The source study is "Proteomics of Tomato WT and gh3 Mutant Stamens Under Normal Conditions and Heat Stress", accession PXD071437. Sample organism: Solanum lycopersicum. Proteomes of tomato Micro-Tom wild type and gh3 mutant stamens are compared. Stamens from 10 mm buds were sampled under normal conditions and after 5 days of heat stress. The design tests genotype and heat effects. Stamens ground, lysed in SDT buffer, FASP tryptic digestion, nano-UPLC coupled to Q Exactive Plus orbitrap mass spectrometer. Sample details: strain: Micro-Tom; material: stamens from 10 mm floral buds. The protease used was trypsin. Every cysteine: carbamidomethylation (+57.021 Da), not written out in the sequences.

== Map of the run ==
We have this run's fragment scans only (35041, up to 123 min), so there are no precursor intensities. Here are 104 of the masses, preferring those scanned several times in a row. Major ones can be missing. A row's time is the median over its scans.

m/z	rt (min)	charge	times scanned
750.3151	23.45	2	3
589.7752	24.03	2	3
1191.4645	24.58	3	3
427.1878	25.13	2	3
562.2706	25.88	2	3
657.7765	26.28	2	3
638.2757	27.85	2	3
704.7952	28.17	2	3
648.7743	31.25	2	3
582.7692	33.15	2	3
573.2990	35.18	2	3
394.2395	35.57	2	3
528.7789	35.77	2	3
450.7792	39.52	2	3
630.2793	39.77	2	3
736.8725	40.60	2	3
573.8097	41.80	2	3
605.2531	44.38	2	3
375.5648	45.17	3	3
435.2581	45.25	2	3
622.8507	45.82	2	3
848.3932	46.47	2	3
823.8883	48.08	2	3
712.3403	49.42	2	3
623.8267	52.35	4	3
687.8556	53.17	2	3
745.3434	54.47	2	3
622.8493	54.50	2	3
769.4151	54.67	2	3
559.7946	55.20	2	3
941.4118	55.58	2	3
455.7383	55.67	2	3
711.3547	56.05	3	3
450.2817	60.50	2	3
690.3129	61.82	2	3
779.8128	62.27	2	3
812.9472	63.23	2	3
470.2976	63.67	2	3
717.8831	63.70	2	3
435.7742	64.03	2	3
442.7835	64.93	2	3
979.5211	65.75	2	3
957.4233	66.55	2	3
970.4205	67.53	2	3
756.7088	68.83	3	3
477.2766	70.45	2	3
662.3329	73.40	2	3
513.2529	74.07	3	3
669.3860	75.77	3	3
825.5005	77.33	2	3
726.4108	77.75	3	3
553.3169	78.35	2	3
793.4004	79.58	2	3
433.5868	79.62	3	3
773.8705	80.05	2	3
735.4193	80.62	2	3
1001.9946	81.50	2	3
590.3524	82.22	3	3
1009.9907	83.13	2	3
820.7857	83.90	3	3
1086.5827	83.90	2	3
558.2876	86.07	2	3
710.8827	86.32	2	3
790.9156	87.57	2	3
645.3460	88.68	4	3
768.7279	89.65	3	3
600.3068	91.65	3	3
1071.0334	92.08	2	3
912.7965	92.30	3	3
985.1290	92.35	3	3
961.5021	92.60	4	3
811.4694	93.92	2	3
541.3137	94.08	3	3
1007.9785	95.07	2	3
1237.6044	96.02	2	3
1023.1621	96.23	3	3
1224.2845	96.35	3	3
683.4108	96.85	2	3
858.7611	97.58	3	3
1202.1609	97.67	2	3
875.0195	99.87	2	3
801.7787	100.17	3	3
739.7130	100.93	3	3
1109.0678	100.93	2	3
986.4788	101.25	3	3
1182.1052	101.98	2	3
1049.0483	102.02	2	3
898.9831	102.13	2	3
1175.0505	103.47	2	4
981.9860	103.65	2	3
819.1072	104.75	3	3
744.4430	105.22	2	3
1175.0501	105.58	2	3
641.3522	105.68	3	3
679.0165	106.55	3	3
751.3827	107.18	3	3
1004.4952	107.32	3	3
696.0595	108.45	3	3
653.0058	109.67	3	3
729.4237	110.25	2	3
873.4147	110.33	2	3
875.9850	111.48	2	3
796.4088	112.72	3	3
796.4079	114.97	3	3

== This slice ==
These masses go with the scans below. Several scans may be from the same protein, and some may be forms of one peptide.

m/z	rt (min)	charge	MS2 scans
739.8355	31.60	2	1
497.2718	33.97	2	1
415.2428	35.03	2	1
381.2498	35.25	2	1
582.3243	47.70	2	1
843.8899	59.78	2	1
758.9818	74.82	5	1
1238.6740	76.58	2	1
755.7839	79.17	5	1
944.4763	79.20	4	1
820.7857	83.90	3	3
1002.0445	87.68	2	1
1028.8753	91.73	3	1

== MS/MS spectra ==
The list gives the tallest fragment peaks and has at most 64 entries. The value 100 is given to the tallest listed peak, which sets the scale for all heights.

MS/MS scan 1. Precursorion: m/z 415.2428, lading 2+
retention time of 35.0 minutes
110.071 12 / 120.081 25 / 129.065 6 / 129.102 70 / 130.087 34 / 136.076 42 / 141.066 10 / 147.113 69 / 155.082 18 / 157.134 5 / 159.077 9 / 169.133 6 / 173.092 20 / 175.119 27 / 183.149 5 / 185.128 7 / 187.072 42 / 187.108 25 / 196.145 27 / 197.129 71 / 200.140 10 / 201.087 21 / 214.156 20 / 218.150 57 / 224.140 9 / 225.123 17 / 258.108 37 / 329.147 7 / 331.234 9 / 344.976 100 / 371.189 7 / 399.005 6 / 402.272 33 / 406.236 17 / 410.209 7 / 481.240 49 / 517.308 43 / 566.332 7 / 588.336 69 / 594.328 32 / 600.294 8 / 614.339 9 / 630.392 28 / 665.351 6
Match: QLGEALAK
How sure: 95%
Source protein: HMA domain-containing protein (A0A3Q7ER36)
What each peak is:
* 129.10 = y1-H2O+
* 130.09 = y1-NH3+
* 147.11 = y1+
* 200.14 = y2-H2O+
* 214.16 = a2+
* 218.15 = y2+
* 224.14 = b2-H2O+
* 225.12 = b2-NH3+
* 258.11 = int. GEA
* 331.23 = y3+
* 402.27 = y4+
* 406.24 = precursor-H2O++
* 481.24 = b5-H2O+
* 588.34 = y6+
* 594.33 = b6-H2O+

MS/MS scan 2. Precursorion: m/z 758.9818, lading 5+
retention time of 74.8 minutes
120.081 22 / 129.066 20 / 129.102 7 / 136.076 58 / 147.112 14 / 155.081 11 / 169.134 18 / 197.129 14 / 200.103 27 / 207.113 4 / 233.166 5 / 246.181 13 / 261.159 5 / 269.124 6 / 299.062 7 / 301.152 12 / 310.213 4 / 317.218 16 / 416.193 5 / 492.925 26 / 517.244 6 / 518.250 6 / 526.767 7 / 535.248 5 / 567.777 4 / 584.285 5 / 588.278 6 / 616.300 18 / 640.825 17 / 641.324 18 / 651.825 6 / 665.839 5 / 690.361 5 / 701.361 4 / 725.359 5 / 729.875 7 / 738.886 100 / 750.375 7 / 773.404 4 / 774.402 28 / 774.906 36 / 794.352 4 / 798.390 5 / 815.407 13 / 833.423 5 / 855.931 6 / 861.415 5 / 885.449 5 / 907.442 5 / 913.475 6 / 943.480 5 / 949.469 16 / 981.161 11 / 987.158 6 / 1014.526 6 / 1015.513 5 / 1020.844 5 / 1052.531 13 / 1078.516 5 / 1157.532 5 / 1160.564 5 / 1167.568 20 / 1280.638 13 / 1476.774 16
Match: GAASFTAQVIIM(+15.99)NHPGQIGNGYAPVLDCHTSHIAVK
How sure: 90%
Source protein: Elongation factor 1-alpha (P17786)
What each peak is:
* 120.08 = immonium F
* 129.07 = b2+
* 129.10 = y1-H2O+
* 136.08 = immonium Y
* 147.11 = y1+
* 155.08 = int. PG
* 169.13 = int. PV-CO
* 197.13 = int. PV
* 200.10 = b3+
* 246.18 = y2+
* 269.12 = b4-H2O+
* 301.15 = int. TAQ
* 310.21 = int. PVL
* 317.22 = y3+
* 416.19 = b5-H2O+
* 492.93 = y13+++
* 517.24 = b6-H2O+
* 518.25 = y9-NH3++
* 526.77 = y9++
* 535.25 = b6+
* 584.29 = y10++
* 588.28 = b7-H2O+
* 640.83 = y11++
* 641.32 = y11++ 13C
* 690.36 = y12++
* 729.88 = y13-H2O++
* 738.89 = y13++
* 774.40 = y14++
* 774.91 = y14++ 13C
* 815.41 = b9-H2O+
* 833.42 = b9+
* 855.93 = y15++
* 861.42 = b17-H2O++
* 1052.53 = y9+
* 1167.57 = y10+
* 1280.64 = y11+
* 1476.77 = y13+

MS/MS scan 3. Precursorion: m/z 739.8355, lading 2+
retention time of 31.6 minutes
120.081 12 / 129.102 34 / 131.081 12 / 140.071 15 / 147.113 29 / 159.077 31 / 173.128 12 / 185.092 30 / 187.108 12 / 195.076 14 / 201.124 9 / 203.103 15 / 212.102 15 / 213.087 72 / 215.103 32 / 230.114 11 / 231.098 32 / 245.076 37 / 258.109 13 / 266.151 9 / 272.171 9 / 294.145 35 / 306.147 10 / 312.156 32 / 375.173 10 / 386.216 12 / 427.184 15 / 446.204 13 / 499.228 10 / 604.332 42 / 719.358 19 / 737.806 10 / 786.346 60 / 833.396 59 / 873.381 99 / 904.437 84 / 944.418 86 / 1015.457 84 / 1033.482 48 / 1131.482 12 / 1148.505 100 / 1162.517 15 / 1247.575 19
Match: SAASFAASGGGNDNPR
How sure: 99%
Source protein: HMA domain-containing protein (A0A3Q7ER36)
What each peak is:
* 120.08 = immonium F
* 131.08 = a2+
* 159.08 = b2+
* 212.10 = b3-H2O+
* 230.11 = b3+
* 272.17 = y2+
* 306.15 = int. ASF
* 386.22 = y3+
* 446.20 = b5-H2O+
* 499.23 = y11-H2O++
* 786.35 = y8+
* 873.38 = y9+
* 944.42 = y10+
* 1015.46 = y11+
* 1162.52 = y12+
Likely also present: ETVDEANDSQELK, 2+, precursor 739.34. Ions: y1+ 147.11, b2+ 231.10, y5+ 604.33, y6+ 719.36, y7+ 833.40, y8+ 904.44, y9+ 1033.48, y10+ 1148.51, y11+ 1247.58

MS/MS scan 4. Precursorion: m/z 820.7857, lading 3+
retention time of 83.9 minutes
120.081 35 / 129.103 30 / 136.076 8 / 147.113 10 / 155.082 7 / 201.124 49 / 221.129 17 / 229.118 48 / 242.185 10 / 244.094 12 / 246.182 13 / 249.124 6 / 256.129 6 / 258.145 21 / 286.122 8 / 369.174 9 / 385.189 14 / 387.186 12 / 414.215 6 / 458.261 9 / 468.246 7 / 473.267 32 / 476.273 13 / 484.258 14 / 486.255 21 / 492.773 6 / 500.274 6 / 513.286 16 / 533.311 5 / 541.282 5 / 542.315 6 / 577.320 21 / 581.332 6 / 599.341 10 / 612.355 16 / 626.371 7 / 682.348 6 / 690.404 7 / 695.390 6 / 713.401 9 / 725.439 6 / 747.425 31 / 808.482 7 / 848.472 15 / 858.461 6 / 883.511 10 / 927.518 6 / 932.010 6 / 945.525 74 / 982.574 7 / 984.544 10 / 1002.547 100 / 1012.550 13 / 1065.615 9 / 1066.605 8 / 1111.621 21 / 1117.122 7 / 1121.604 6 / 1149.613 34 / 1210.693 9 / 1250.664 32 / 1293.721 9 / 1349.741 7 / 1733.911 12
Match: VETGVIKPGMVVTFGPTGLTTEVK
How sure: 99%
Source protein: Elongation factor 1-alpha (P17786)
What each peak is:
* 120.08 = immonium F
* 129.10 = y1-H2O+
* 147.11 = y1+
* 155.08 = int. PG
* 201.12 = a2+
* 221.13 = int. TF-CO
* 229.12 = b2+
* 242.19 = int. IK
* 246.18 = y2+
* 249.12 = int. TF
* 256.13 = int. GPT
* 258.15 = int. TGV
* 286.12 = int. PGM
* 369.17 = b4-H2O+
* 385.19 = int. PGMV
* 387.19 = b4+
* 414.22 = int. KPGM
* 458.26 = y4-H2O+
* 468.25 = b5-H2O+
* 473.27 = y9++
* 476.27 = y4+
* 484.26 = int. PGMVV
* 486.26 = b5+
* 492.77 = y10-H2O++
* 577.32 = y5+
* 581.33 = b6-H2O+
* 599.34 = b6+
* 690.40 = y6+
* 747.43 = y7+
* 848.47 = y8+
* 858.46 = y17-H2O++
* 927.52 = y9-H2O+
* 945.53 = y9+
* 984.54 = y10-H2O+
* 1002.55 = y10+
* 1012.55 = b10+
* 1111.62 = b11+
* 1149.61 = y11+
* 1210.69 = b12+
* 1250.66 = y12+
* 1293.72 = b13-H2O+
* 1349.74 = y13+
* 1733.91 = y17+

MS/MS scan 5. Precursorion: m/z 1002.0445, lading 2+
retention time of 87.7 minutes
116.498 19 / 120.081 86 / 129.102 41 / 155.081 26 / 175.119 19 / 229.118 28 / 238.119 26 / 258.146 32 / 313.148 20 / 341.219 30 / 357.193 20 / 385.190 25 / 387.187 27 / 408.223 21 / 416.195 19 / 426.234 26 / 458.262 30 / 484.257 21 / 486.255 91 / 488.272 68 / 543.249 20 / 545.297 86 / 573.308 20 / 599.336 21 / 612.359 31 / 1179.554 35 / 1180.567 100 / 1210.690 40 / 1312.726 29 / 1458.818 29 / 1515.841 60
Relative to scan 4, this peptide measures about 457.26 Da lighter. Recurring here: that scan's b2+, b4+, b5+, b6+ and b12+. Moved by the same mass: scan 4's y9+ to 488.27 (y5+ here), y10+ to 545.30 (y6+ here).
Match: VETGVIKPGMVVTFGPTGLT
How sure: 90%
Source protein: Elongation factor 1-alpha (P17786)
What each peak is:
* 120.08 = immonium F
* 155.08 = int. PG
* 229.12 = b2+
* 258.15 = int. TGV
* 313.15 = int. GPTG
* 385.19 = int. PGMV
* 387.19 = b4+
* 458.26 = a5+
* 484.26 = int. PGMVV
* 486.26 = b5+
* 488.27 = y5+
* 545.30 = y6+
* 599.34 = b6+
* 1210.69 = b12+
* 1458.82 = b14+
* 1515.84 = b15+

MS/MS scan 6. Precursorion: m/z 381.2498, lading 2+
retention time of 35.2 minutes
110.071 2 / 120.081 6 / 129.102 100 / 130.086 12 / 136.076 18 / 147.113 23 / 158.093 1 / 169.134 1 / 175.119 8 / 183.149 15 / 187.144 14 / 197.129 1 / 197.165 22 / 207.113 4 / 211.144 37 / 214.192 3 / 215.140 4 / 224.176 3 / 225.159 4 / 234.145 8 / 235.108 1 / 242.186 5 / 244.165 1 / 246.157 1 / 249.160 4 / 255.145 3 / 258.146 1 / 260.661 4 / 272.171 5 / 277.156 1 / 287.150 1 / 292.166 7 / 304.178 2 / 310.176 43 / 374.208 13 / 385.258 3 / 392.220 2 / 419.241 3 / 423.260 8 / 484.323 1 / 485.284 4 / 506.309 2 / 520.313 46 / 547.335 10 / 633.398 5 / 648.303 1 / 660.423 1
Match: KIKSTGK
How sure: 55%
Other contenders: anything else (prob. 45%)
Source protein: HMA domain-containing protein (LOC101262492, A0A3Q7FJ08), if the peptide is right
What each peak is:
* 129.10 = y1-H2O+
* 130.09 = y1-NH3+
* 147.11 = y1+
* 214.19 = a2+
* 224.18 = b2-H2O+
* 225.16 = b2-NH3+
* 242.19 = b2+
* 260.66 = y5++
* 374.21 = y4-H2O+
* 392.22 = y4+
* 520.31 = y5+
* 633.40 = y6+

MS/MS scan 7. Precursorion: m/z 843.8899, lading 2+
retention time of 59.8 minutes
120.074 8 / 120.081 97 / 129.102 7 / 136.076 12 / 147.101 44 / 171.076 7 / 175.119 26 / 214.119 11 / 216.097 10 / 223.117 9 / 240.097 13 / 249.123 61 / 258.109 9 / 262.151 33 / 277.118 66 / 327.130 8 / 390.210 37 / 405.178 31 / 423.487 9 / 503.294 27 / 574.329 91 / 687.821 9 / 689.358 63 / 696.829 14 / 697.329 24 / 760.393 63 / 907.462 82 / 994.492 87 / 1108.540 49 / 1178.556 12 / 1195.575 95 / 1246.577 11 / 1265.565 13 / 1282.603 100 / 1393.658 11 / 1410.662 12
Match: FEQSSNSFADALQSR
How sure: 99%
Source protein: J domain-containing protein (A0A3Q7E8F8)
What each peak is:
* 120.08 = immonium F
* 175.12 = y1+
* 216.10 = int. QS
* 240.10 = int. EQ-H2O
* 249.12 = a2+
* 258.11 = int. EQ
* 262.15 = y2+
* 277.12 = b2+
* 390.21 = y3+
* 405.18 = b3+
* 503.29 = y4+
* 574.33 = y5+
* 689.36 = y6+
* 696.83 = y13-H2O++
* 760.39 = y7+
* 907.46 = y8+
* 994.49 = y9+
* 1108.54 = y10+
* 1178.56 = y11-NH3+
* 1195.58 = y11+
* 1265.57 = y12-NH3+
* 1282.60 = y12+
* 1410.66 = y13+

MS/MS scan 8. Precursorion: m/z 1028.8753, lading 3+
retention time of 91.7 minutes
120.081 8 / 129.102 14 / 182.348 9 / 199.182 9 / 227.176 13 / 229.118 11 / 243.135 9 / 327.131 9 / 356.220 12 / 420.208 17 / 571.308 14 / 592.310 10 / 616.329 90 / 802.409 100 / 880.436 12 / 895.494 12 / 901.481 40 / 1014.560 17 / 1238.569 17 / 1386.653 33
Match: ILESQPQVSSATVNLTTETAIVWPVSDAK
How sure: 90%
Source protein: HMA domain-containing protein (A0A3Q7ER36)
What each peak is:
* 129.10 = y1-H2O+
* 199.18 = a2+
* 227.18 = b2+
* 243.14 = int. LE
* 356.22 = b3+
* 420.21 = y4+
* 571.31 = b5+
* 616.33 = y6+
* 802.41 = y7+
* 895.49 = b8+
* 901.48 = y8+
* 1014.56 = y9+

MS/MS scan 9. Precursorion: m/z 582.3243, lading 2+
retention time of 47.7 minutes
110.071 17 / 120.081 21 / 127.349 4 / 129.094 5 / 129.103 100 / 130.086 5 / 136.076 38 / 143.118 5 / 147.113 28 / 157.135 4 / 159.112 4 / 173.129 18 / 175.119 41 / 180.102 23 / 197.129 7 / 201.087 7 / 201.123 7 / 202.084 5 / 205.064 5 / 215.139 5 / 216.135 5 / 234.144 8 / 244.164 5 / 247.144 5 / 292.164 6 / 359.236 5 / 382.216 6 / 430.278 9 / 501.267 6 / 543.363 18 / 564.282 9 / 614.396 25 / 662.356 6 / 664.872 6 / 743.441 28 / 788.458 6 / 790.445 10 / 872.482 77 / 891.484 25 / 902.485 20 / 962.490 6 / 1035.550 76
Match: KYEEALAAIR
How sure: 99%
Source protein: J domain-containing protein (A0A3Q7E8F8)
What each peak is:
* 136.08 = immonium Y
* 175.12 = y1+
* 201.09 = int. EA
* 292.16 = b2+
* 359.24 = y3+
* 430.28 = y4+
* 543.36 = y5+
* 614.40 = y6+
* 743.44 = y7+
* 872.48 = y8+
* 1035.55 = y9+

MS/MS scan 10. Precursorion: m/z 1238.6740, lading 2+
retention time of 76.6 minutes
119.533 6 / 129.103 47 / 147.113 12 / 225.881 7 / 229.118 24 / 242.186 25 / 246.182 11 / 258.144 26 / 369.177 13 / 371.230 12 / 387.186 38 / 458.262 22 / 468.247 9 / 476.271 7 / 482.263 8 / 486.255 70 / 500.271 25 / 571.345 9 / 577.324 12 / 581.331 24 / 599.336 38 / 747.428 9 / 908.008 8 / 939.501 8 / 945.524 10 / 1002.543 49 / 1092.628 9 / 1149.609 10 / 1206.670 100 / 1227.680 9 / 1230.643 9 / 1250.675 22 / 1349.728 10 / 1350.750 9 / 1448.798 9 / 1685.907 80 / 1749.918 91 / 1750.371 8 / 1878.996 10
Compared with scan 4, the neutral mass is about 16.00 Da heavier. Recurring here: that scan's y4+, y5+, y7+, y9+, y10+, y11+, y12+ and y13+. Shifted by that mass: scan 4's y17+ to 1749.92.
Match: VETGVIKPGM(+15.99)VVTFGPTGLTTEVK
How sure: 99%
Source protein: Elongation factor 1-alpha (P17786)
What each peak is:
* 129.10 = y1-H2O+
* 147.11 = y1+
* 229.12 = b2+
* 242.19 = int. IK
* 246.18 = y2+
* 258.14 = int. TGV
* 369.18 = b4-H2O+
* 371.23 = int. TGVI
* 387.19 = b4+
* 458.26 = y4-H2O+
* 468.25 = b5-H2O+
* 476.27 = y4+
* 486.26 = b5+
* 571.35 = a6+
* 577.32 = y5+
* 581.33 = b6-H2O+
* 599.34 = b6+
* 747.43 = y7+
* 939.50 = y18++
* 945.52 = y9+
* 1002.54 = y10+
* 1149.61 = y11+
* 1206.67 = precursor-CH4SO++
* 1250.68 = y12+
* 1349.73 = y13+
* 1448.80 = y14+
* 1685.91 = y17-CH4SO+
* 1749.92 = y17+

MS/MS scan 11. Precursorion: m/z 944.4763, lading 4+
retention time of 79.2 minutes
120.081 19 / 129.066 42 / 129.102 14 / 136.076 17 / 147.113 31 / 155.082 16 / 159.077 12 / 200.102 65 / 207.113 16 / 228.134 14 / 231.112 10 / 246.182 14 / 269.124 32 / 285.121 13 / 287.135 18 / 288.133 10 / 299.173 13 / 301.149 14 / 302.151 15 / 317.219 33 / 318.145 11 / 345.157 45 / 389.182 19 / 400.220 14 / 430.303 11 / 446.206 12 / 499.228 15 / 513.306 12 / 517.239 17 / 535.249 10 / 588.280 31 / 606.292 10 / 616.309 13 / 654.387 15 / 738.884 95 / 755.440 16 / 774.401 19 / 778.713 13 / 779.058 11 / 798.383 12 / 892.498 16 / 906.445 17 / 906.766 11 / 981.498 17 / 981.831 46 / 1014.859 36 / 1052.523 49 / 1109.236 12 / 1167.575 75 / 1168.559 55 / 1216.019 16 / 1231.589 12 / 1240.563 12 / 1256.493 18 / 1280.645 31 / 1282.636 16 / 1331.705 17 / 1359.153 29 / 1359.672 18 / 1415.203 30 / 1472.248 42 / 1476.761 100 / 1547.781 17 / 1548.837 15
Compared with scan 2, this peptide measures about 16.00 Da lighter. The peaks in common include that scan's y2+, y3+, y9+, y10+, y11+, y13+, y13++ and y14++.
Match: GAASFTAQVIIMNHPGQIGNGYAPVLDCHTSHIAVK
How sure: 99%
Source protein: Elongation factor 1-alpha (P17786)
What each peak is:
* 120.08 = immonium F
* 129.07 = b2+
* 129.10 = y1-H2O+
* 136.08 = immonium Y
* 147.11 = y1+
* 155.08 = int. PG
* 159.08 = int. AS
* 200.10 = b3+
* 228.13 = int. QV
* 246.18 = y2+
* 269.12 = b4-H2O+
* 287.14 = b4+
* 299.17 = int. AQV
* 301.15 = int. TAQ
* 317.22 = y3+
* 389.18 = int. GYAP
* 400.22 = int. TAQV
* 430.30 = y4+
* 517.24 = b6-H2O+
* 535.25 = b6+
* 588.28 = b7-H2O+
* 606.29 = b7+
* 654.39 = y6+
* 738.88 = y13++
* 755.44 = y7+
* 774.40 = y14++
* 778.71 = y22+++
* 892.50 = y8+
* 981.50 = y27+++
* 981.83 = y27+++ 13C
* 1052.52 = y9+
* 1167.58 = y10+
* 1280.65 = y11+
* 1415.20 = y26++
* 1476.76 = y13+
* 1547.78 = y14+

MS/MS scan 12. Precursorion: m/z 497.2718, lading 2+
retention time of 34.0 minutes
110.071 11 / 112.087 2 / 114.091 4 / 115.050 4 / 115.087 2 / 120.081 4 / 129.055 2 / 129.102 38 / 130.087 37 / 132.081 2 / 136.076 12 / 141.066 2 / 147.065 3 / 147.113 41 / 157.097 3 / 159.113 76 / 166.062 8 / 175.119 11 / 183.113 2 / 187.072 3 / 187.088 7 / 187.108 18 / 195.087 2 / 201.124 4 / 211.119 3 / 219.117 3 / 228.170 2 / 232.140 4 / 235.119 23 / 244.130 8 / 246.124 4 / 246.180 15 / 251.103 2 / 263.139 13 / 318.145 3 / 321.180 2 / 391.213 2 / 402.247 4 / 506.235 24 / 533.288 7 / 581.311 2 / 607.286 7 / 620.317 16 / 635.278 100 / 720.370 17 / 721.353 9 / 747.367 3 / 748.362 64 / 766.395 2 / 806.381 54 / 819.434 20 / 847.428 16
Match: ARYDEIVK
How sure: 99%
Source protein: Elongation factor 1-alpha (P17786)
What each peak is:
* 112.09 = immonium R-NH3
* 129.10 = y1-H2O+
* 130.09 = y1-NH3+
* 136.08 = immonium Y
* 147.11 = y1+
* 211.12 = b2-NH3+
* 228.17 = y2-H2O+
* 246.18 = y2+
* 318.15 = b5++
* 391.21 = b3+
* 506.24 = b4+
* 607.29 = a5+
* 635.28 = b5+
* 720.37 = a6+
* 748.36 = b6+
* 766.40 = y6+
* 819.43 = a7+
* 847.43 = b7+
Likely also present: SVGESMAVGR, 2+, precursor 496.75. Ions: y1+ 175.12, b2+ 187.11, y2+ 232.14, b3+ 244.13, y4+ 402.25, y5+ 533.29, y6+ 620.32, y8+ 806.38

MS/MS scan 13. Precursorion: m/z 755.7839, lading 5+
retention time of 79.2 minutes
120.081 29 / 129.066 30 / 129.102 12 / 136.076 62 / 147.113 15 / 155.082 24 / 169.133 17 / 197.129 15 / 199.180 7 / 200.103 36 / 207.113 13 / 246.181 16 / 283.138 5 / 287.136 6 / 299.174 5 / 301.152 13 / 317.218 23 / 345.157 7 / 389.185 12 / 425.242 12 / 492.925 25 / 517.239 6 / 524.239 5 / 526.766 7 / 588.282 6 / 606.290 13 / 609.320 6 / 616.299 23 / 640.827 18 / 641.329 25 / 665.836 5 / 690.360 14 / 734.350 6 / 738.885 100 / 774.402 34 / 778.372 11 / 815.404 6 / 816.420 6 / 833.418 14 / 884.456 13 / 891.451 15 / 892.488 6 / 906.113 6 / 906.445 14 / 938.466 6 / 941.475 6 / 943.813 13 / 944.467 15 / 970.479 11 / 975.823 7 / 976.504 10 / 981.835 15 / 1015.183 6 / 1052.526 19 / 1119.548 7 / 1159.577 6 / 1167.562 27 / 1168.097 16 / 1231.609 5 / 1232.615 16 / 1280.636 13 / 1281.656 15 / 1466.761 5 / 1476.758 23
Same neutral mass as scan 11, in a different charge state and at about the same time. Shared peaks include scan 11's y3+, y8+, y9+, y10+, y11+, y13+, y13++ and y14++.
Match: GAASFTAQVIIMNHPGQIGNGYAPVLDCHTSHIAVK
How sure: 99%
Source protein: Elongation factor 1-alpha (P17786)
What each peak is:
* 120.08 = immonium F
* 129.07 = b2+
* 129.10 = y1-H2O+
* 136.08 = immonium Y
* 147.11 = y1+
* 155.08 = int. PG
* 169.13 = int. PV-CO
* 197.13 = int. PV
* 200.10 = b3+
* 246.18 = y2+
* 283.14 = int. PGQ
* 287.14 = b4+
* 299.17 = int. AQV
* 301.15 = int. TAQ
* 317.22 = y3+
* 389.19 = int. GYAP
* 425.24 = int. PVLD
* 492.93 = y13+++
* 517.24 = b6-H2O+
* 526.77 = y9++
* 588.28 = b7-H2O+
* 606.29 = b7+
* 640.83 = y11++
* 641.33 = y11++ 13C
* 690.36 = y12++
* 734.35 = b8+
* 738.89 = y13++
* 774.40 = y14++
* 815.40 = b9-H2O+
* 833.42 = b9+
* 884.46 = y16++
* 892.49 = y8+
* 906.11 = y25+++
* 906.45 = y25+++ 13C
* 938.47 = b19-H2O++
* 941.48 = y17++
* 943.81 = y26+++
* 1052.53 = y9+
* 1167.56 = y10+
* 1280.64 = y11+
* 1476.76 = y13+

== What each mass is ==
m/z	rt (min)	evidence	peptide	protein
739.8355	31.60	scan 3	SAASFAASGGGNDNPR	HMA domain-containing protein (A0A3Q7ER36)
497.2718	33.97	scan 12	ARYDEIVK	Elongation factor 1-alpha (P17786)
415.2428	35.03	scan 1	QLGEALAK	HMA domain-containing protein (A0A3Q7ER36)
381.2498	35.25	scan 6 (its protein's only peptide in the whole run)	KIKSTGK (uncertain)	HMA domain-containing protein (A0A3Q7FJ08), if the peptide is right (rests on one peptide)
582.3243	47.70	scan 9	KYEEALAAIR	J domain-containing protein (A0A3Q7E8F8)
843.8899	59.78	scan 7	FEQSSNSFADALQSR	J domain-containing protein (A0A3Q7E8F8)
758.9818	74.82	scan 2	GAASFTAQVIIM(+15.99)NHPGQIGNGYAPVLDCHTSHIAVK	Elongation factor 1-alpha (P17786)
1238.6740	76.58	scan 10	VETGVIKPGM(+15.99)VVTFGPTGLTTEVK	Elongation factor 1-alpha (P17786)
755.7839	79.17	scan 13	GAASFTAQVIIMNHPGQIGNGYAPVLDCHTSHIAVK	Elongation factor 1-alpha (P17786)
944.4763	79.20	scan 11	GAASFTAQVIIMNHPGQIGNGYAPVLDCHTSHIAVK	Elongation factor 1-alpha (P17786)
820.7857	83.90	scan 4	VETGVIKPGMVVTFGPTGLTTEVK	Elongation factor 1-alpha (P17786)
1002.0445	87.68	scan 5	VETGVIKPGMVVTFGPTGLT	Elongation factor 1-alpha (P17786)
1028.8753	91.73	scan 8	ILESQPQVSSATVNLTTETAIVWPVSDAK	HMA domain-containing protein (A0A3Q7ER36)

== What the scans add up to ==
- Scans 1, 3 and 8: 3 peptides of HMA domain-containing protein (A0A3Q7ER36). These scans cover residues 95-110, 168-196 and 204-211 of its 237 residues.
- Scans 2, 4, 5, 10, 11, 12 and 13: 4 peptides of Elongation factor 1-alpha (P17786). These scans cover residues 165-172, 255-278 and 324-359 of its 448 residues.
- Scans 7 and 9: 2 peptides of J domain-containing protein (A0A3Q7E8F8). These scans cover residues 713-737 of its 753 residues.